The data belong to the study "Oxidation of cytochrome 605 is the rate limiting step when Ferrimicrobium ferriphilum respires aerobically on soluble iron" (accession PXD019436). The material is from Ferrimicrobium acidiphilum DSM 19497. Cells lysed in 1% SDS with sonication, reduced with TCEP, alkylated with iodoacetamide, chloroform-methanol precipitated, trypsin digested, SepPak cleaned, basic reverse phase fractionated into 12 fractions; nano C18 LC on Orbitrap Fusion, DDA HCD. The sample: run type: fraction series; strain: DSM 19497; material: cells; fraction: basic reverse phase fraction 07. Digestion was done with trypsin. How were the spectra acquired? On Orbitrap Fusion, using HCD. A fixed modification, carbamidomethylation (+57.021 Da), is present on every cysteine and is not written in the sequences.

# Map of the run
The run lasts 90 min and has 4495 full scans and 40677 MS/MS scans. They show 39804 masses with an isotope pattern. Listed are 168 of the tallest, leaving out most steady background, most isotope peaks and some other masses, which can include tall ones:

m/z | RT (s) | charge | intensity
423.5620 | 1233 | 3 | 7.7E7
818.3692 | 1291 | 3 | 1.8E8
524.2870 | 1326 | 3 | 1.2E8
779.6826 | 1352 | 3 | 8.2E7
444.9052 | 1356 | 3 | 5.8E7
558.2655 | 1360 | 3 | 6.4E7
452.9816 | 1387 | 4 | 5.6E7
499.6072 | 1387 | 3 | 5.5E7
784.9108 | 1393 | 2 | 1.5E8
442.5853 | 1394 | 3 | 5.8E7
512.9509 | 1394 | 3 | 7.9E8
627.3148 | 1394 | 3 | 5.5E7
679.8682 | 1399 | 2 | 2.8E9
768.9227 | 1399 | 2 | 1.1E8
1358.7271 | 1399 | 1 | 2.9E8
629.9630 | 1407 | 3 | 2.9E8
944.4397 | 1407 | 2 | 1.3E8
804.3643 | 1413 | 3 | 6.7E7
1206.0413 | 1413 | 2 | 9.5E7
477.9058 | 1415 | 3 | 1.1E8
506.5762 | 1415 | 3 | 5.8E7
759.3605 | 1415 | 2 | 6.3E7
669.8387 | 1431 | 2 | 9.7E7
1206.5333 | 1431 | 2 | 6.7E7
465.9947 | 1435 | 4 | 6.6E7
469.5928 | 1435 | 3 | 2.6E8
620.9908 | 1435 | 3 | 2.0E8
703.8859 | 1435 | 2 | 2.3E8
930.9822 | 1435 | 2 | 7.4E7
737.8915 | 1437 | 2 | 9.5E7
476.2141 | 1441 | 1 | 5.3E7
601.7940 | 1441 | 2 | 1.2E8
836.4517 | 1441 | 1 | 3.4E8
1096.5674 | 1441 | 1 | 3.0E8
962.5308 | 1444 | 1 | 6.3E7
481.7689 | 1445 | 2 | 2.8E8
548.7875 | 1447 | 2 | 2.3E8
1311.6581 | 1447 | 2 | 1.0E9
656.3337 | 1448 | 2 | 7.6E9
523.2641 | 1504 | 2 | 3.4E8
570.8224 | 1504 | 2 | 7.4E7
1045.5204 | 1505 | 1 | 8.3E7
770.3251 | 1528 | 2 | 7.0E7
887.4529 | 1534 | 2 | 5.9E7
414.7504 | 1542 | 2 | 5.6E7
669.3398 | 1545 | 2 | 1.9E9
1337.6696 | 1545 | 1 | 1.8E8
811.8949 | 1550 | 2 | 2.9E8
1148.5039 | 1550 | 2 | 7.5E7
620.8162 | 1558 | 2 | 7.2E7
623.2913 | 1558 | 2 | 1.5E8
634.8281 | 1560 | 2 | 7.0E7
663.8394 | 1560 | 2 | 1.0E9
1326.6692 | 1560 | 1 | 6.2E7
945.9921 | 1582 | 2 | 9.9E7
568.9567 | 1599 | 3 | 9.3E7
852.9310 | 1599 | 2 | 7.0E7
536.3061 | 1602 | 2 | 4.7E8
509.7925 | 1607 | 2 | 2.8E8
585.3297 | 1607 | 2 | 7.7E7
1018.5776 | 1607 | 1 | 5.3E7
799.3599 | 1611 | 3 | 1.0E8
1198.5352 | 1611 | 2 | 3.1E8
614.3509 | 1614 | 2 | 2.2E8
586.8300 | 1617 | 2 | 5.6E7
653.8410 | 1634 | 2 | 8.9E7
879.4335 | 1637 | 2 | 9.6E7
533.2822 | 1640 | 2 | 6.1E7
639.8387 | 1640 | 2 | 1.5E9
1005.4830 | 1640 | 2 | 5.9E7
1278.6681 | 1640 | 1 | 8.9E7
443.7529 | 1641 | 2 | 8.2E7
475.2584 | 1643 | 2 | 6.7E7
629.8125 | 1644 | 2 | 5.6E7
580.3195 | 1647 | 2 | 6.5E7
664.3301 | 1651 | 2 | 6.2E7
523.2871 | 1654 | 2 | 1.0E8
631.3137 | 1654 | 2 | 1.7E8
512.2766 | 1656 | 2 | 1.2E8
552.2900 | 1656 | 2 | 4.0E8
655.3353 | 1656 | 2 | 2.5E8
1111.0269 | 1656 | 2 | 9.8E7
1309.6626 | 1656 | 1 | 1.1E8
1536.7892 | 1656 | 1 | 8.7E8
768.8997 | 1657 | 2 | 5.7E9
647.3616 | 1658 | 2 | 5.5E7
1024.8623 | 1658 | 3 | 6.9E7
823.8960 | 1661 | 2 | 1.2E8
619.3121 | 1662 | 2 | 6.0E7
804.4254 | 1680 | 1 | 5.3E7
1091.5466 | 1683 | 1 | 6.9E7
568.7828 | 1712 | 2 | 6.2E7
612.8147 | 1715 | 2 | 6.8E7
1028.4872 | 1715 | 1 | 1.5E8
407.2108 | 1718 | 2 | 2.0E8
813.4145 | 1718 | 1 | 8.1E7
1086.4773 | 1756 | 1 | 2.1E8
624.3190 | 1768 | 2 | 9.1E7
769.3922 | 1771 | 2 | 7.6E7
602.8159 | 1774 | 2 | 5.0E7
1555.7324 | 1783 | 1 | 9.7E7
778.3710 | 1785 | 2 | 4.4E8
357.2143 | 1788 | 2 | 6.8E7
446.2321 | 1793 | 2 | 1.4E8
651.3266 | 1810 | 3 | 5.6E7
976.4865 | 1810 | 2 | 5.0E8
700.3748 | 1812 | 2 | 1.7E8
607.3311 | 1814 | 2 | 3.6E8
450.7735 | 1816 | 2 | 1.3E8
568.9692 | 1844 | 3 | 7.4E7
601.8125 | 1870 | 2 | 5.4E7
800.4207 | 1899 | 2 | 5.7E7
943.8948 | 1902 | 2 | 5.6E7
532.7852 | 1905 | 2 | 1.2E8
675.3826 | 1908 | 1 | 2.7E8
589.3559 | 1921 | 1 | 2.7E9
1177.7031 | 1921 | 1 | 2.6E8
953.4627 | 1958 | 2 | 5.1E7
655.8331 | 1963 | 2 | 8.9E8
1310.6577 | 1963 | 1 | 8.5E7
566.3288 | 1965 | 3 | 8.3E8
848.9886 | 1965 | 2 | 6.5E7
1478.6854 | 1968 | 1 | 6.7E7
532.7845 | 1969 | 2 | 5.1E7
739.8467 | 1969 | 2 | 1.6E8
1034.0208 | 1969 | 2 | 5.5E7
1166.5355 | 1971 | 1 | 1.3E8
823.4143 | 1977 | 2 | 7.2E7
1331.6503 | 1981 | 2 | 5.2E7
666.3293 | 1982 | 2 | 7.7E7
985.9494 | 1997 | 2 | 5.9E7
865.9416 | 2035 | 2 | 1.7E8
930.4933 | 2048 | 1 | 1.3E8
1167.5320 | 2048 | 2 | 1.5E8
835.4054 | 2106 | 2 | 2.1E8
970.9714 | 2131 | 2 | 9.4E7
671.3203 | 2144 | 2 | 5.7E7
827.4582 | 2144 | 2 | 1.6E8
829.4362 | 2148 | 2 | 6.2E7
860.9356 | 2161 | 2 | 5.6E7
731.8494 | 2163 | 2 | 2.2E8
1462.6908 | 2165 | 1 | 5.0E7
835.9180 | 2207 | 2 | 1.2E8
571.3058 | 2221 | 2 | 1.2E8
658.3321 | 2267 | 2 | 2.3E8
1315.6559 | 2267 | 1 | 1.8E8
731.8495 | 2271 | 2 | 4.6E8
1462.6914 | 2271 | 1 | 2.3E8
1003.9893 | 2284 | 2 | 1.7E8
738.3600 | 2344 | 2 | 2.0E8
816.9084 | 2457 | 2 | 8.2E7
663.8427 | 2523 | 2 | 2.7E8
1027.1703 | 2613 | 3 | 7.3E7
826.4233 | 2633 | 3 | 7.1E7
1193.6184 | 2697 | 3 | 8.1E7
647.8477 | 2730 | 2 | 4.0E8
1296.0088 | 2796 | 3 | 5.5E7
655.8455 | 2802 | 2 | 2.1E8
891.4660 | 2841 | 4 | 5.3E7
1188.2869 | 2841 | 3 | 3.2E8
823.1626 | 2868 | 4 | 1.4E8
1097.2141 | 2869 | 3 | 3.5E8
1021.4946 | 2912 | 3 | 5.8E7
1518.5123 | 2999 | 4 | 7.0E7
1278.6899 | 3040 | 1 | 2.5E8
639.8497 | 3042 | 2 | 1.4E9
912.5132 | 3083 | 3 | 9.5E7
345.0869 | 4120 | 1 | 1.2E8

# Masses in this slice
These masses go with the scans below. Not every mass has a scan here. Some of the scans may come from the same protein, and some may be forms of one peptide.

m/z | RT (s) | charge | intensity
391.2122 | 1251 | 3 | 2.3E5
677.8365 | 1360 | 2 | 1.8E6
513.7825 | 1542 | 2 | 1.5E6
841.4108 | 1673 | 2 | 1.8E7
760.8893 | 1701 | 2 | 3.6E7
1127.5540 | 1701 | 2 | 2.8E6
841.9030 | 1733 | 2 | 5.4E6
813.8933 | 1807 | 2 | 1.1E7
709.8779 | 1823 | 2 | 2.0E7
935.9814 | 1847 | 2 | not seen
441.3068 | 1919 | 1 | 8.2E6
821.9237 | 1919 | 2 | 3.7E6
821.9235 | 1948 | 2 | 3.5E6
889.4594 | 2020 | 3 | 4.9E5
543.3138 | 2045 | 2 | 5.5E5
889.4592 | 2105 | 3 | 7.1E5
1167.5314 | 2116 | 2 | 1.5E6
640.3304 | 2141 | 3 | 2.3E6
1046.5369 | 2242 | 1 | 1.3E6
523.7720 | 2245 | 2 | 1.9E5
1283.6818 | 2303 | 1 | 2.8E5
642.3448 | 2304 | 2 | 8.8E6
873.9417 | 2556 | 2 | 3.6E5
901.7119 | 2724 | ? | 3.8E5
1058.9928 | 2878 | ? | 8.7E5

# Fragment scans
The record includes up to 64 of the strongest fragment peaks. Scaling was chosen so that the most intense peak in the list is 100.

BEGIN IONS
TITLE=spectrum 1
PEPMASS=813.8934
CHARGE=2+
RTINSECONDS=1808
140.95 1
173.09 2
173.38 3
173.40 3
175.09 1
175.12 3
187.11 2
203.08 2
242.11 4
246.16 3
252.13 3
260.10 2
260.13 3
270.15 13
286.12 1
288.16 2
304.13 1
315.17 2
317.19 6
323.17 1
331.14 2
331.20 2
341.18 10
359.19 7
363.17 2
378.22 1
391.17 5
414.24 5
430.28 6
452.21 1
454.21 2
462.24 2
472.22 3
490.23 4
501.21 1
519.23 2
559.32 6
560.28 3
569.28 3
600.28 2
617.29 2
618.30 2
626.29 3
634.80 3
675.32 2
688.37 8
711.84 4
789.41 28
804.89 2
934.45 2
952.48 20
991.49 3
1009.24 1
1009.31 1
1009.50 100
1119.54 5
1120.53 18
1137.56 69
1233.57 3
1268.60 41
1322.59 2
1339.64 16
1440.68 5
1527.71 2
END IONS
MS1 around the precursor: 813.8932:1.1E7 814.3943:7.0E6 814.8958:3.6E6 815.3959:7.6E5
Matched peaks:
y9	1009.50
y10	1137.56
y11	1268.60
y7	789.41
y8	952.48
y10-NH3	1120.53
y12	1339.64
b3-H2O	270.15
b4-H2O	341.18
y6	688.37
b4	359.19
y5	559.32
y3	317.19
y4	430.28
y13	1440.68
STAM internal	391.17
y10-H2O	1119.54
STA-H2O internal	242.11
b5	490.23
y13-H2O 2+	711.84
y2	246.16
y10-H2O 2+	560.28
y10 2+	569.28
y1	175.12
y11 2+	634.80
b5-H2O	472.22
y11-NH3 2+	626.29
STA internal	260.13
y9-H2O	991.49
b2	187.11
b3	288.16
TA internal	173.09
b6-H2O	600.28
a4	331.20
y14	1527.71
precursor-H2O 2+	804.89
AMQ internal	331.14
b6	618.30
AM internal	203.08
b7	675.32
a5	462.24
AM-CO internal	175.09
TAM internal	304.13
TAM-H2O internal	286.12
Leading candidate: VSTAMQGYTEELAAR
Probability: 99%
Source protein: DNA recombination protein RmuC (rmuC, A0A0D8FXR2)

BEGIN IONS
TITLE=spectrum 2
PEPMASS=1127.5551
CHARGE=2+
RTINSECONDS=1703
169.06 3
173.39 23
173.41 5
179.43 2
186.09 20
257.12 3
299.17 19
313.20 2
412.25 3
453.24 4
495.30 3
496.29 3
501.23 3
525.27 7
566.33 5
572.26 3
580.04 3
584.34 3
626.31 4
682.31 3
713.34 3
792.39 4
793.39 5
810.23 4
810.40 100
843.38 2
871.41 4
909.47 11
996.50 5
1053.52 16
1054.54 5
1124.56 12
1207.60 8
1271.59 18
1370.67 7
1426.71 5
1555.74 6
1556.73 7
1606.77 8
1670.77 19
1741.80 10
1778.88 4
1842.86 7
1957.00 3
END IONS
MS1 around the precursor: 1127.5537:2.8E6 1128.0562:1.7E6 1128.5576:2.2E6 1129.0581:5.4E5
Matched peaks:
y7	810.40
b2	186.09
b3	299.17
y16	1670.77
y12	1271.59
y10	1053.52
y11	1124.56
y8	909.47
y17	1741.80
y12-CH4SO	1207.60
y16-CH4SO	1606.77
y4	525.27
y18	1842.86
y13	1370.67
y15 isotope	1556.73
y15	1555.74
y9	996.50
b15-H2O	1426.71
b6-H2O	566.33
y17 2+	871.41
y5	626.31
y7-H2O	792.39
b6	584.34
y6	713.34
b2-NH3	169.06
b4	412.25
PSTSQ internal	501.23
Leading candidate: GQILTAN[Deamidated]GQVM[Oxidation]AGSVPSTSQYK
Probability: 90%
Other possibilities: GQILTANGQ[Deamidated]VM[Oxidation]AGSVPSTSQYK (5%)
The fragments leave the site open.
Source protein: Penicillin-binding protein A (pbpA, A0A0D8FUB7)

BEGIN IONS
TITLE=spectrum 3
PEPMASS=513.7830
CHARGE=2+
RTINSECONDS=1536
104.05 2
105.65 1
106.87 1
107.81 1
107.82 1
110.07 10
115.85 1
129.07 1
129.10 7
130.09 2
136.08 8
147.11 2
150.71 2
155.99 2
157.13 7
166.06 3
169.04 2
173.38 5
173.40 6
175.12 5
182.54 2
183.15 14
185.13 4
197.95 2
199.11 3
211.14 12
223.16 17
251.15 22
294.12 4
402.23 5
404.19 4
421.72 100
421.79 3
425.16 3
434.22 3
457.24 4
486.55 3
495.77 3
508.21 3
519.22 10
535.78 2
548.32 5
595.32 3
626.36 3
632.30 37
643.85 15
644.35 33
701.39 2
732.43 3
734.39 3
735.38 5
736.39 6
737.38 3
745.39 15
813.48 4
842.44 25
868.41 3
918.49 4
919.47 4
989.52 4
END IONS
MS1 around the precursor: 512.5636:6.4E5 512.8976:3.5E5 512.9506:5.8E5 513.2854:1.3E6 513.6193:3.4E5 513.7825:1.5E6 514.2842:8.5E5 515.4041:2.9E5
Matched peaks:
y7 2+	421.72
y5	632.30
y7	842.44
y6	745.39
PL-CO internal	183.15
PL internal	211.14
y4	519.22
a2	157.13
y1	175.12
b2	185.13
y8 2+	457.24
y3	404.19
Leading candidate: LAPLIDNDR
Probability: 99%
Source protein: maltose alpha-D-glucosyltransferase (treS, A0A0D8FYM6)

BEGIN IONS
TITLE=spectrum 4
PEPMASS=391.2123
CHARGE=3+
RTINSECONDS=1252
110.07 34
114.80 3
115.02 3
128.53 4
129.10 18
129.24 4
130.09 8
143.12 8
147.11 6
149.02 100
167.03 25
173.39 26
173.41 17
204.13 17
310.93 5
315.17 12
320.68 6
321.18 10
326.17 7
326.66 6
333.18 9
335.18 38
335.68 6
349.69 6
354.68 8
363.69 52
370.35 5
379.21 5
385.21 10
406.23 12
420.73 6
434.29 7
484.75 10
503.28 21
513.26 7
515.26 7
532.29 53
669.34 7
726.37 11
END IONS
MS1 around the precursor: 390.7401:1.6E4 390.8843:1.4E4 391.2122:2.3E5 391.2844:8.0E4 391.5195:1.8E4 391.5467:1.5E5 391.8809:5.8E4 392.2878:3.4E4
Matched peaks:
b4	532.29
b6 2+	363.69
b5 2+	335.18
H immonium	110.07
y5	503.28
y1-H2O	129.10
y2	204.13
y3-H2O	315.17
b6	726.37
b8 2+	484.75
precursor-H2O 3+	385.21
y3	333.18
b6-H2O 2+	354.68
y1-NH3	130.09
b5-H2O 2+	326.17
b4-NH3	515.26
b5	669.34
y6 2+	320.68
b5-NH3 2+	326.66
y1	147.11
Leading candidate: RFLDHGIEGK
Probability: 99%
Source protein: DNA recombination protein RmuC (rmuC, A0A0D8FXR2)

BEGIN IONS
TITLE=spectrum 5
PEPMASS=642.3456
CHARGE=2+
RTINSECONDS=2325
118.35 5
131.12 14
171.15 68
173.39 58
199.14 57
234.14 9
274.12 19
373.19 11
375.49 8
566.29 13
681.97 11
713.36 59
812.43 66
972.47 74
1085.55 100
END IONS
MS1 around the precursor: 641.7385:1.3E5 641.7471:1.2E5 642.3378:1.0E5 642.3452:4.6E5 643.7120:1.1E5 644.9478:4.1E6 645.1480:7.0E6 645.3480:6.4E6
Matched peaks:
y9	1085.55
y8	972.47
a2	171.15
y7	812.43
y6	713.36
b2	199.14
LC internal	274.12
y5	566.29
VLC internal	373.19
y2	234.14
Leading candidate: VVLCVFNFASK
Probability: 99%
Source protein: maltose alpha-D-glucosyltransferase (treS, A0A0D8FYM6)

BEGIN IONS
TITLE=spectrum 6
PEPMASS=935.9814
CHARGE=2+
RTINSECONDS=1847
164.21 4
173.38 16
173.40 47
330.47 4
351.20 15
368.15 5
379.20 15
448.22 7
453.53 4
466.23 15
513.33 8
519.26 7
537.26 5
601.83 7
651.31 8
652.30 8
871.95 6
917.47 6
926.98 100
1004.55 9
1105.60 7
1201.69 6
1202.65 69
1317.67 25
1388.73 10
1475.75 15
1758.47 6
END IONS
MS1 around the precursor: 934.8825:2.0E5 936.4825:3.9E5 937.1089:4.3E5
Matched peaks:
precursor-H2O 2+	926.98
y12	1202.65
y13	1317.67
b5-NH3	466.23
b4-NH3	379.20
y15	1475.75
y14	1388.73
y10	1004.55
b7-NH3	652.30
b7-H2O	651.31
y5	513.33
y11	1105.60
y12 2+	601.83
y18 2+	871.95
b6-NH3	537.26
Leading candidate: QPGLSAN[Deamidated]PTGAQ[Deamidated]YAGPIVK
Probability: 90%
Source protein: Penicillin-binding protein A (pbpA, A0A0D8FUB7)

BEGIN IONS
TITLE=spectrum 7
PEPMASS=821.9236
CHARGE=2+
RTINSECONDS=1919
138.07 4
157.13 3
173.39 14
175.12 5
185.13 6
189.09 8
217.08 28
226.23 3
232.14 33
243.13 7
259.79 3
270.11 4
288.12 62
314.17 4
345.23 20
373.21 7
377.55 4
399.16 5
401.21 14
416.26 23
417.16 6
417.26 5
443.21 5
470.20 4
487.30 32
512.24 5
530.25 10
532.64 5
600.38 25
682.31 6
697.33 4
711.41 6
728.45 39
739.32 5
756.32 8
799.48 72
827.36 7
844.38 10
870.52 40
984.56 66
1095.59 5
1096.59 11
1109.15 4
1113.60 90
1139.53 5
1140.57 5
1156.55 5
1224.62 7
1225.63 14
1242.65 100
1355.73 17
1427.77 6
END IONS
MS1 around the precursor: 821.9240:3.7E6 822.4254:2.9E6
Matched peaks:
y12	1242.65
y11	1113.60
y8	799.48
y10	984.56
b3	288.12
y9	870.52
y7	728.45
y2	232.14
y5	487.30
b2	217.08
y6	600.38
y4	416.26
y3	345.23
y13	1355.73
b4	401.21
b5	530.25
a2	189.09
LE internal	243.13
a4	373.21
y7-NH3	711.41
AL internal	185.13
b11	1156.55
b5-H2O	512.24
EALE internal	443.21
b11-NH3	1139.53
y1	175.12
EAL internal	314.17
b3-H2O	270.11
AL-CO internal	157.13
Leading candidate: SEALEQ[Deamidated]NAAQIAAIGR
Probability: 99%
Source protein: DNA recombination protein RmuC (rmuC, A0A0D8FXR2)

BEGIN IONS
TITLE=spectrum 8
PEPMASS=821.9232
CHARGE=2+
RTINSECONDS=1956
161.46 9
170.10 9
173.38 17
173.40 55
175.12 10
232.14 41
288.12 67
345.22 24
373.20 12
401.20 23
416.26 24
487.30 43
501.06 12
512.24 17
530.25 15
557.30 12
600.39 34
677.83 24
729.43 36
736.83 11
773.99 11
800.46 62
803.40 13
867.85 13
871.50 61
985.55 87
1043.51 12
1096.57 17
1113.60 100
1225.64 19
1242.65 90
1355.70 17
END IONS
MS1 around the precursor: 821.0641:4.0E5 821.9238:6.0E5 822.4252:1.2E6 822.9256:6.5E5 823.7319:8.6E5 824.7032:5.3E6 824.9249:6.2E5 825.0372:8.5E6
The same precursor as scan 7. A modification may sit on another residue here, which would move the fragments between the two sites. Recurring here: scan 7's y1, y2, y3, y4, y5, y6, y11 and y12.
Matched peaks:
y11	1113.60
y12	1242.65
y10	985.55
b3	288.12
y8	800.46
y9	871.50
y5	487.30
y2	232.14
y7	729.43
y6	600.39
y4	416.26
y3	345.22
b4	401.20
y11-NH3	1096.57
b5-H2O	512.24
b5	530.25
y11 2+	557.30
y1	175.12
Leading candidate: SEALEQNAAQ[Deamidated]IAAIGR
Probability: 99%
Source protein: DNA recombination protein RmuC (rmuC, A0A0D8FXR2)

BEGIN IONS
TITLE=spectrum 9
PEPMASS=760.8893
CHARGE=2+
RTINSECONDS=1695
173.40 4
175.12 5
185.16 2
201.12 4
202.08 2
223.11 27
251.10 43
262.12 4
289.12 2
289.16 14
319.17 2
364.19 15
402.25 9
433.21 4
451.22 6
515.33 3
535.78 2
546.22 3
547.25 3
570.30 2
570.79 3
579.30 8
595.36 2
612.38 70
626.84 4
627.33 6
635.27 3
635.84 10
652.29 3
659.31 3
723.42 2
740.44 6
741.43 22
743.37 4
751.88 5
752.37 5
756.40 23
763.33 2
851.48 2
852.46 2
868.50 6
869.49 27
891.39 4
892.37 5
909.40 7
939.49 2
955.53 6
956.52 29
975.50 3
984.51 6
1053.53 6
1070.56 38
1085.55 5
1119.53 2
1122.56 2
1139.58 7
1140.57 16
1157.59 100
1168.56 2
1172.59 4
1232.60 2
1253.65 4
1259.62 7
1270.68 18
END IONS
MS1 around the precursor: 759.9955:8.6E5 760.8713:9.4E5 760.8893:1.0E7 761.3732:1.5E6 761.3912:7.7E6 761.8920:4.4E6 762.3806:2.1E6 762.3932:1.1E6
Matched peaks:
y10	1157.59
y5	612.38
b2	251.10
y9	1070.56
y8	956.52
a2	223.11
y7	869.49
y6	741.43
y11	1270.68
y10-NH3	1140.57
b3	364.19
y2	289.16
y11 2+	635.84
y3	402.25
y10 2+	579.30
y10-H2O	1139.58
b8	909.40
b4	451.22
y9-NH3	1053.53
y11-NH3 2+	627.33
precursor-NH3 2+	752.37
b8-NH3	892.37
y1	175.12
precursor-H2O 2+	751.88
y11-H2O 2+	626.84
b4-H2O	433.21
b8-H2O	891.39
IS internal	201.12
y11-NH3	1253.65
b6	652.29
b6-NH3	635.27
y10-NH3 2+	570.79
y4	515.33
b5-H2O	547.25
SN internal	202.08
y5-NH3	595.36
y10-H2O 2+	570.30
b10	1119.53
y7-NH3	852.46
y8-NH3	939.49
b7-NH3	763.33
y9 2+	535.78
SNS internal	289.12
Leading candidate: SYISNSQQ[Deamidated]PLLNR
Probability: 80%
Other possibilities: SYISNSQ[Deamidated]QPLLNR (20%)
The fragments leave the site open.
Source protein: Penicillin-binding protein A (pbpA, A0A0D8FUB7)

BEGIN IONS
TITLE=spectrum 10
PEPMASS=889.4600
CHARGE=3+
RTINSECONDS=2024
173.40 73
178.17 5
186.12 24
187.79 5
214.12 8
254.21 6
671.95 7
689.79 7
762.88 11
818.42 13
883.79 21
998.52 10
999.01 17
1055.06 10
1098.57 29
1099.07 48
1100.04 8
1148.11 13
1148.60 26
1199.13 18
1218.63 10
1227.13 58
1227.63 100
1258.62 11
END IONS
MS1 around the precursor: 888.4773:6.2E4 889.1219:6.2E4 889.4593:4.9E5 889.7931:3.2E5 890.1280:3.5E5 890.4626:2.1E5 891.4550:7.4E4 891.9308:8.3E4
Matched peaks:
y22 2+ isotope	1227.63
y22 2+	1227.13
y19 2+ isotope	1099.07
y19 2+	1098.57
a2	186.12
precursor-NH3 3+	883.79
y20 2+	1148.11
y22 3+	818.42
y11	1258.62
y18 2+	1055.06
y17 2+	998.52
y22-NH3 2+	1218.63
b2	214.12
Leading candidate: NVGTVSLEETIHKN[Deamidated]NLEAVEEIAR
Probability: 50%
Other possibilities: NVGTVSLEETIHKNN[Deamidated]LEAVEEIAR (30%)
The fragments leave the site open.
Source protein: Ribonuclease G (rng, A0A0D8FY37), if the peptide is right

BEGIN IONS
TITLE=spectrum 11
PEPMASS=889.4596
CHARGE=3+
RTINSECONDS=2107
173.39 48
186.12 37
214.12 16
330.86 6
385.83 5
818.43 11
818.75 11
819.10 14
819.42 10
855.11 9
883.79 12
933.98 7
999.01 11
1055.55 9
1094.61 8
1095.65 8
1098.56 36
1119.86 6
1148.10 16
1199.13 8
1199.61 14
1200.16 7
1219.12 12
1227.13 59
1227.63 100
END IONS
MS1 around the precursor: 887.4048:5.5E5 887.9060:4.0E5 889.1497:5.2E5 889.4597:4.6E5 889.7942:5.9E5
Matched peaks:
y22 2+ isotope	1227.63
y22 2+	1227.13
a2	186.12
y19 2+	1098.56
b2	214.12
y20 2+	1148.10
precursor-NH3 3+	883.79
b15 2+	819.42
y16 2+	933.98
Leading candidate: NVGTVSLEETIHKN[Deamidated]NLEAVEEIAR
Probability: 30%
Other possibilities: NVGTVSLEETIHKNN[Deamidated]LEAVEEIAR (25%)
The fragments leave the site open.
Source protein: Ribonuclease G (rng, A0A0D8FY37), if the peptide is right

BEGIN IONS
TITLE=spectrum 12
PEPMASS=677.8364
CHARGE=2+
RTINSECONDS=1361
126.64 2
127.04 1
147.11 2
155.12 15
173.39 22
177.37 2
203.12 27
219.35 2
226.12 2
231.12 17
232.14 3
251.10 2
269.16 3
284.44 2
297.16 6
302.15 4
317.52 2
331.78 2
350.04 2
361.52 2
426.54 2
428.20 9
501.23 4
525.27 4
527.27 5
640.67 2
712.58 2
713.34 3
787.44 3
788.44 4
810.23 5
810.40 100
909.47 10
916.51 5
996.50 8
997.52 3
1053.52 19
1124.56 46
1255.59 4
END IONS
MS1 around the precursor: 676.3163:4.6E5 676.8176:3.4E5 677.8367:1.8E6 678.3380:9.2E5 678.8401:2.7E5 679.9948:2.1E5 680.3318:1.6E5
Relative to scan 2, this peptide measures about 899.44 Da lighter. The peaks in common include that scan's y4, y6, y7, y8, y9, y10 and y11.
Matched peaks:
y7	810.40
y11	1124.56
a2	203.12
y10	1053.52
b2	231.12
y8	909.47
b5-H2O	428.20
y9	996.50
y10 2+	527.27
y4	525.27
PSTSQ internal	501.23
b3	302.15
y12	1255.59
y6	713.34
y1	147.11
Leading candidate: VMAGSVPSTSQYK
Probability: 99%
Source protein: Penicillin-binding protein A (pbpA, A0A0D8FUB7)

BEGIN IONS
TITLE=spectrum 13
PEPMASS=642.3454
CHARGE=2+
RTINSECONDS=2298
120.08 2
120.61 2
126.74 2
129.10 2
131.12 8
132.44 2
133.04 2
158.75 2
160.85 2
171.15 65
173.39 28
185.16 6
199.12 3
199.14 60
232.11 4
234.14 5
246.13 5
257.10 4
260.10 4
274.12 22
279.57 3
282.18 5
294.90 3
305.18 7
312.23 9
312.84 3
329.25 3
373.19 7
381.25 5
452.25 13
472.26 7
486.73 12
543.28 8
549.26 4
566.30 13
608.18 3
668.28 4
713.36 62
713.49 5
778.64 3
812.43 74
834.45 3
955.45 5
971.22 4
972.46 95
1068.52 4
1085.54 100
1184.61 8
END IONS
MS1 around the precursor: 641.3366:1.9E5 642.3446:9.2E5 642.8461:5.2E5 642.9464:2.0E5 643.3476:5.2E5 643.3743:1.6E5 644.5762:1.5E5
Same precursor as scan 5 and at about the same time. Recurring here: that scan's b2, y2, y5, y6, y7, y8 and y9.
Matched peaks:
y9	1085.54
y8	972.46
y7	812.43
a2	171.15
y6	713.36
b2	199.14
LC internal	274.12
y5	566.30
y4	452.25
y8 2+	486.73
b3	312.23
y9 2+	543.28
y10	1184.61
b4	472.26
y3	305.18
VLC internal	373.19
LC-CO internal	246.13
y2	234.14
y8-NH3	955.45
CV internal	260.10
y5-NH3	549.26
y9-NH3	1068.52
CV-CO internal	232.11
C(cam) immonium	133.04
y1-H2O	129.10
F immonium	120.08
Leading candidate: VVLCVFNFASK
Probability: 99%
Source protein: maltose alpha-D-glucosyltransferase (treS, A0A0D8FYM6)

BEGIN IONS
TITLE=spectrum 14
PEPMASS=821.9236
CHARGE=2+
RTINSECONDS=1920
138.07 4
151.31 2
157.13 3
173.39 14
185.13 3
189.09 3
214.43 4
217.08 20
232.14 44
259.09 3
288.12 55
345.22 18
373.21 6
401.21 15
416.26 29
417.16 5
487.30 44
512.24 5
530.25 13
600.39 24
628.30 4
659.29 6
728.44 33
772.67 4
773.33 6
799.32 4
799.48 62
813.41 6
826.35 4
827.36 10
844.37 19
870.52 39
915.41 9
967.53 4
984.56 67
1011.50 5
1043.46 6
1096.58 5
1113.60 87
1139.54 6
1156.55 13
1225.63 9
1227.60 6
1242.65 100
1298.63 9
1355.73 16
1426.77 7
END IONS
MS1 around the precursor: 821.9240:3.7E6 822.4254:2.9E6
Same precursor as scan 7 and at about the same time. Shared peaks include that scan's y6, y7, y8, y9, y10, y11, y12 and y13.
Matched peaks:
y12	1242.65
y11	1113.60
y10	984.56
y8	799.48
b3	288.12
y5	487.30
y2	232.14
y9	870.52
y7	728.44
y4	416.26
y6	600.39
b2	217.08
b8	844.37
y3	345.22
y13	1355.73
b4	401.21
b11	1156.55
b5	530.25
b13	1298.63
b9	915.41
y12-NH3	1225.63
y14	1426.77
a4	373.21
b12	1227.60
precursor-NH3 2+	813.41
b6	659.29
b10	1043.46
b7	773.33
y11-NH3	1096.58
b5-H2O	512.24
y10-NH3	967.53
b8-H2O	826.35
a2	189.09
EQ[Deamidated] internal	259.09
Leading candidate: SEALEQ[Deamidated]NAAQIAAIGR
Probability: 99%
Source protein: DNA recombination protein RmuC (rmuC, A0A0D8FXR2)

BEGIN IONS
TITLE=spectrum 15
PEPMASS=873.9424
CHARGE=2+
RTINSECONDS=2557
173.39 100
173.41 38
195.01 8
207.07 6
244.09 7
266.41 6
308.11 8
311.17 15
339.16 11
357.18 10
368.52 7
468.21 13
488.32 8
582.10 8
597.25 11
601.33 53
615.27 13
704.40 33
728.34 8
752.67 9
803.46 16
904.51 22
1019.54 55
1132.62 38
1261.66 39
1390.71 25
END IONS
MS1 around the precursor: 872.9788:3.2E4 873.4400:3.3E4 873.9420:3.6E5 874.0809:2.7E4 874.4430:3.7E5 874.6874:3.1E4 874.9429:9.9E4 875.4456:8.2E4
Matched peaks:
y9	1019.54
y11	1261.66
y10	1132.62
y6	704.40
y12	1390.71
y8	904.51
y7	803.46
b5-H2O	468.21
b6	615.27
b6-H2O	597.25
b4-H2O	339.16
b4	357.18
b7	728.34
y4	488.32
b3	244.09
Leading candidate: EGGLEELDTVSESLRL
Probability: 99%
Source protein: DNA recombination protein RmuC (rmuC, A0A0D8FXR2)

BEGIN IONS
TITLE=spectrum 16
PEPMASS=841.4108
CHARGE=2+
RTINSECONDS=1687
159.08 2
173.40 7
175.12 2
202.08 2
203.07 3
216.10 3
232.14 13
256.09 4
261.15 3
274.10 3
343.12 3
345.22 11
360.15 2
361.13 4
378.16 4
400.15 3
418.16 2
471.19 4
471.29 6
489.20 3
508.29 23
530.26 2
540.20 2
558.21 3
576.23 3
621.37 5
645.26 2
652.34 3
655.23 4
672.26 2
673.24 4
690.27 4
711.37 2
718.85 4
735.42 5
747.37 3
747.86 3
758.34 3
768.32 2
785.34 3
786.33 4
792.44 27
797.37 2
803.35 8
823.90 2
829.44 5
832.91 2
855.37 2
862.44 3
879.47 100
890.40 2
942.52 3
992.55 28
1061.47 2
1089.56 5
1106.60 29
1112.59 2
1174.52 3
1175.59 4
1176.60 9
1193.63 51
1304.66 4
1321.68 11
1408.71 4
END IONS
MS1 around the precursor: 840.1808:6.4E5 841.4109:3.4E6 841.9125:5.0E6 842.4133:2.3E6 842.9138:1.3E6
Matched peaks:
y8	879.47
y11	1193.63
y10	1106.60
y9	992.55
y7	792.44
y4	508.29
y2	232.14
y3	345.22
y12	1321.68
y11-NH3	1176.60
b8	803.35
y5	621.37
y6	735.42
y10-NH3	1089.56
b3-H2O	256.09
b4	361.13
y13	1408.71
b7-NH3	673.24
b7	690.27
y12-NH3	1304.66
b5-H2O	471.19
b8-NH3	786.33
SQ internal	216.10
b3	274.10
b6	576.23
b8-H2O	785.34
b5	489.20
b4-H2O	343.12
SD internal	203.07
b6-H2O	558.21
y12-H2O 2+	652.34
y8-NH3	862.44
b7-H2O	672.26
b2	159.08
y1	175.12
precursor-NH3 2+	832.91
SN internal	202.08
SDSQ internal	418.16
y15-NH3 2+	797.37
Leading candidate: ASDSQSNISGNIYLGR
Probability: 99%
Source protein: Ribonuclease G (rng, A0A0D8FY37)

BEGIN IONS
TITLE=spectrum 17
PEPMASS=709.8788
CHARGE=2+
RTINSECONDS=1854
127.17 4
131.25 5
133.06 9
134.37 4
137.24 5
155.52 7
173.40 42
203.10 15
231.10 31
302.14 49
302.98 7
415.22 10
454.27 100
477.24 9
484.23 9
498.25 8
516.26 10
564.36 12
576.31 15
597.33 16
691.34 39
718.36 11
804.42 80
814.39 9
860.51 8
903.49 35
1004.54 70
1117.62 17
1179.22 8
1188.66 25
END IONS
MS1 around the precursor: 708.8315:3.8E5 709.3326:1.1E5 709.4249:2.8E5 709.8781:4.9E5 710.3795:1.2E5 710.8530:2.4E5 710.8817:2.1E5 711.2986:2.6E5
Matched peaks:
y7	804.42
y9	1004.54
b3	302.14
y6	691.34
y8	903.49
b2	231.10
y11	1188.66
y10	1117.62
b6-H2O	597.33
a2	203.10
y5	576.31
b4	415.22
y4	477.24
b5-H2O	498.25
Leading candidate: TEALTVIDVNTSR
Probability: 99%
Source protein: Ribonuclease G (rng, A0A0D8FY37)

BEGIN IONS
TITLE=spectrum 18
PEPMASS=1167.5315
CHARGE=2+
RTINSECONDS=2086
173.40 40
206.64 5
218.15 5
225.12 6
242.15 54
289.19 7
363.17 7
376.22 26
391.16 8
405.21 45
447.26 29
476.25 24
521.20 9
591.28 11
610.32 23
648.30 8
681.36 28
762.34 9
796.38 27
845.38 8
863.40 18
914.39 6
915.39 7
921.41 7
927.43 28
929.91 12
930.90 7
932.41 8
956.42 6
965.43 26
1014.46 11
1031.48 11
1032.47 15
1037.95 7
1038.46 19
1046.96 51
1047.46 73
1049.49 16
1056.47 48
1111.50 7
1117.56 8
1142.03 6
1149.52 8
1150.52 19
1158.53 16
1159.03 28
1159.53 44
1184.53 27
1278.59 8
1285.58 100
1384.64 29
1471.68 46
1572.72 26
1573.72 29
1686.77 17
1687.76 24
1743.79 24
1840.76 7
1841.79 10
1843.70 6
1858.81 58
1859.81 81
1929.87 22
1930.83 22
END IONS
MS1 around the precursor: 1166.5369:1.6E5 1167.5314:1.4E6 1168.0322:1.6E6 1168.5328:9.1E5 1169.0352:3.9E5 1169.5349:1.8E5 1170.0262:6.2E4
Matched peaks: no ion series assigned
Leading candidate: unknown

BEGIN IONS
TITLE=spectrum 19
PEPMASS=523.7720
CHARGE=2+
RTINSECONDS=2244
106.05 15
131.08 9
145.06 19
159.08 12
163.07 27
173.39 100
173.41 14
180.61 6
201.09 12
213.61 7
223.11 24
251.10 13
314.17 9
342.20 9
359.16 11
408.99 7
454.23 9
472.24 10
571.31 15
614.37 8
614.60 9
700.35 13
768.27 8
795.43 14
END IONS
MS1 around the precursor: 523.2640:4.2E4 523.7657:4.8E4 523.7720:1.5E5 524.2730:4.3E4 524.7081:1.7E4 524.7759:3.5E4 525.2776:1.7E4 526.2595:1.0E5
Matched peaks:
y2	163.07
y2-H2O	145.06
y1	106.05
b6	571.31
b7	700.35
b2	159.08
b4	359.16
b5	472.24
b5-H2O	454.23
AEL internal	314.17
a2	131.08
ELV internal	342.20
Leading candidate: SAAELVEALGS
Probability: 99%
Source protein: Depupylase (dop, A0A0D8FXJ8)

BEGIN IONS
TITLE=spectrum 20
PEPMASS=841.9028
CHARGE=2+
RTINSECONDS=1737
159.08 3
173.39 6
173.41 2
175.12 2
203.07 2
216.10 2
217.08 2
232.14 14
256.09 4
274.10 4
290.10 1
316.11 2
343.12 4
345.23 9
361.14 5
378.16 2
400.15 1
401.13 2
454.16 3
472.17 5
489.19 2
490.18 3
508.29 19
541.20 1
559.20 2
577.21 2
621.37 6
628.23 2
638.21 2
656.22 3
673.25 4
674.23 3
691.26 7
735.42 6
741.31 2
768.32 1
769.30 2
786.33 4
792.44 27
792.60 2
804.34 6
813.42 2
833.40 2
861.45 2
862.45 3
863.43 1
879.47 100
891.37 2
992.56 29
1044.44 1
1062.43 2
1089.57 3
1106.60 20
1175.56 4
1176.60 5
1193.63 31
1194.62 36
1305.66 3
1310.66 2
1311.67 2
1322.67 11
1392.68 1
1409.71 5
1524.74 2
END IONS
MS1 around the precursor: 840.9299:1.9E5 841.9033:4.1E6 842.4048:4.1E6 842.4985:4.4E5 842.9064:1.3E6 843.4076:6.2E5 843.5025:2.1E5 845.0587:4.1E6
Relative to scan 16, this peptide measures about 0.98 Da heavier. Shared peaks include that scan's y4, y5, y6, y7, y8, y9, y10 and y11. Shifted by that mass: scan 16's b5 to 490.18, b6 to 577.21, b7 to 691.26, b8 to 804.34, y12 to 1322.67.
Matched peaks:
y8	879.47
y11 isotope	1194.62
y11	1193.63
y9	992.56
y7	792.44
y10	1106.60
y4	508.29
y2	232.14
y12	1322.67
y3	345.23
b7	691.26
b8	804.34
y6	735.42
y5	621.37
b4	361.14
y11-NH3	1176.60
y13	1409.71
b5-H2O	472.17
b7-H2O	673.25
b3	274.10
b4-H2O	343.12
b3-H2O	256.09
b8-H2O	786.33
b7-NH3	674.23
b5	490.18
y8-NH3	862.45
y12-NH3	1305.66
b2	159.08
y10-NH3	1089.57
SD internal	203.07
b6-H2O	559.20
SQ[Deamidated] internal	217.08
precursor-NH3 2+	833.40
y14	1524.74
y1	175.12
y8-H2O	861.45
b11	1062.43
b6	577.21
b9	891.37
y13-NH3	1392.68
SDS internal	290.10
b11-H2O	1044.44
Leading candidate: ASDSQ[Deamidated]SNISGNIYLGR
Probability: 98%
Source protein: Ribonuclease G (rng, A0A0D8FY37)

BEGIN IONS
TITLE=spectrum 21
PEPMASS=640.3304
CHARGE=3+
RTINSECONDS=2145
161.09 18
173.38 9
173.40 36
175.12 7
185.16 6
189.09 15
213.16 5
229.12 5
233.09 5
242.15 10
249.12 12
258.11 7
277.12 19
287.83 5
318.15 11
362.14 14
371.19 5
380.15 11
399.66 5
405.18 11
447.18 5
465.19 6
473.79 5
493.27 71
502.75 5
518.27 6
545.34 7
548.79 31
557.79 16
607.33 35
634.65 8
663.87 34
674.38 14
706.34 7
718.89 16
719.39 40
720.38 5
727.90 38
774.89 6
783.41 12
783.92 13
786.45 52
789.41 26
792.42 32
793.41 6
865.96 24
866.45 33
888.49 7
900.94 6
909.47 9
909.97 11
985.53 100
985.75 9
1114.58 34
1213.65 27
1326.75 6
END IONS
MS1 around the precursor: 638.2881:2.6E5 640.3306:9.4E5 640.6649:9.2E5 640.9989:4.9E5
Matched peaks:
y8	985.53
y8 2+	493.27
y12-NH3 2+	719.39
y12 2+	727.90
y10 2+	607.33
y11 2+	663.87
y9	1114.58
y14 2+ isotope	866.45
y13 2+	792.42
y9-H2O 2+	548.79
y10	1213.65
y6	789.41
y14 2+	865.96
FE internal	277.12
a2	161.09
y12-H2O 2+	718.89
y9 2+	557.79
b2	189.09
y5	674.38
y13-H2O 2+	783.41
FE-CO internal	249.12
b3-H2O	318.15
y15 2+ isotope	909.97
FEQ internal	405.18
QL internal	242.15
y15 2+	909.47
precursor-NH3 3+	634.65
b6	706.34
y4	545.34
y7	888.49
y1	175.12
EQ internal	258.11
y11	1326.75
y15-NH3 2+	900.94
LV internal	213.16
EQL internal	371.19
VQ[Deamidated] internal	229.12
Leading candidate: TSFEQLVQ[Deamidated]PVDEELKR
Probability: 99%
Source protein: DNA recombination protein RmuC (rmuC, A0A0D8FXR2)

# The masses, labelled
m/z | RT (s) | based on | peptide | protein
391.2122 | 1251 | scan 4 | RFLDHGIEGK | rmuC
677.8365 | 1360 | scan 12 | VMAGSVPSTSQYK | pbpA
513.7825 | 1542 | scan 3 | LAPLIDNDR | treS
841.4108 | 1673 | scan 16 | ASDSQSNISGNIYLGR | rng
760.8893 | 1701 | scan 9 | SYISNSQQ[Deamidated]PLLNR (site uncertain) | pbpA
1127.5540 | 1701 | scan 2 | GQILTAN[Deamidated]GQVM[Oxidation]AGSVPSTSQYK (site uncertain) | pbpA
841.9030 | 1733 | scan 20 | ASDSQ[Deamidated]SNISGNIYLGR | rng
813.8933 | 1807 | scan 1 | VSTAMQGYTEELAAR | rmuC
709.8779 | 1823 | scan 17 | TEALTVIDVNTSR | rng
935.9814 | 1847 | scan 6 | QPGLSAN[Deamidated]PTGAQ[Deamidated]YAGPIVK | pbpA
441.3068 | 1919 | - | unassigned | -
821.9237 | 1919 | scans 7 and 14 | SEALEQ[Deamidated]NAAQIAAIGR | rmuC
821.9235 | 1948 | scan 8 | SEALEQNAAQ[Deamidated]IAAIGR | rmuC
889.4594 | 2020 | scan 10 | NVGTVSLEETIHKN[Deamidated]NLEAVEEIAR (only a guess) | rng, if the peptide is right
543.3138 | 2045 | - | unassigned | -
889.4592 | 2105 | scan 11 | NVGTVSLEETIHKN[Deamidated]NLEAVEEIAR (only a guess) | rng, if the peptide is right
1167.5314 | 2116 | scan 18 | unassigned | -
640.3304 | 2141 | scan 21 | TSFEQLVQ[Deamidated]PVDEELKR | rmuC
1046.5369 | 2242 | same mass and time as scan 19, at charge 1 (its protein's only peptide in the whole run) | SAAELVEALGS | dop (rests on one peptide)
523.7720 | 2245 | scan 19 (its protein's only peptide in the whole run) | SAAELVEALGS | dop (rests on one peptide)
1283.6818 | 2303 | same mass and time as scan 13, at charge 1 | VVLCVFNFASK | treS
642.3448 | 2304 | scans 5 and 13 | VVLCVFNFASK | treS
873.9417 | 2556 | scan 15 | EGGLEELDTVSESLRL | rmuC
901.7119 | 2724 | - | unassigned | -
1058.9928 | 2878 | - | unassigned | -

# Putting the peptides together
- Scans 1, 4, 7, 8, 14, 15 and 21: 5 peptides of DNA recombination protein RmuC (rmuC, A0A0D8FXR2). These scans cover residues 88-102, 113-128, 336-351 and 395-420 of its 428 residues.
- Scans 2, 6, 9 and 12: 4 peptides of Penicillin-binding protein A (pbpA, A0A0D8FUB7). These scans cover residues 53-74, 193-205 and 461-479 of its 490 residues.
- Scans 3, 5 and 13: 2 peptides of maltose alpha-D-glucosyltransferase (treS, A0A0D8FYM6). These scans cover residues 355-363 and 496-506 of its 557 residues.
- Scans 16, 17 and 20: 2 peptides of Ribonuclease G (rng, A0A0D8FY37). These scans cover residues 132-147 and 397-409 of its 521 residues. Scans 10 and 11 may belong here too.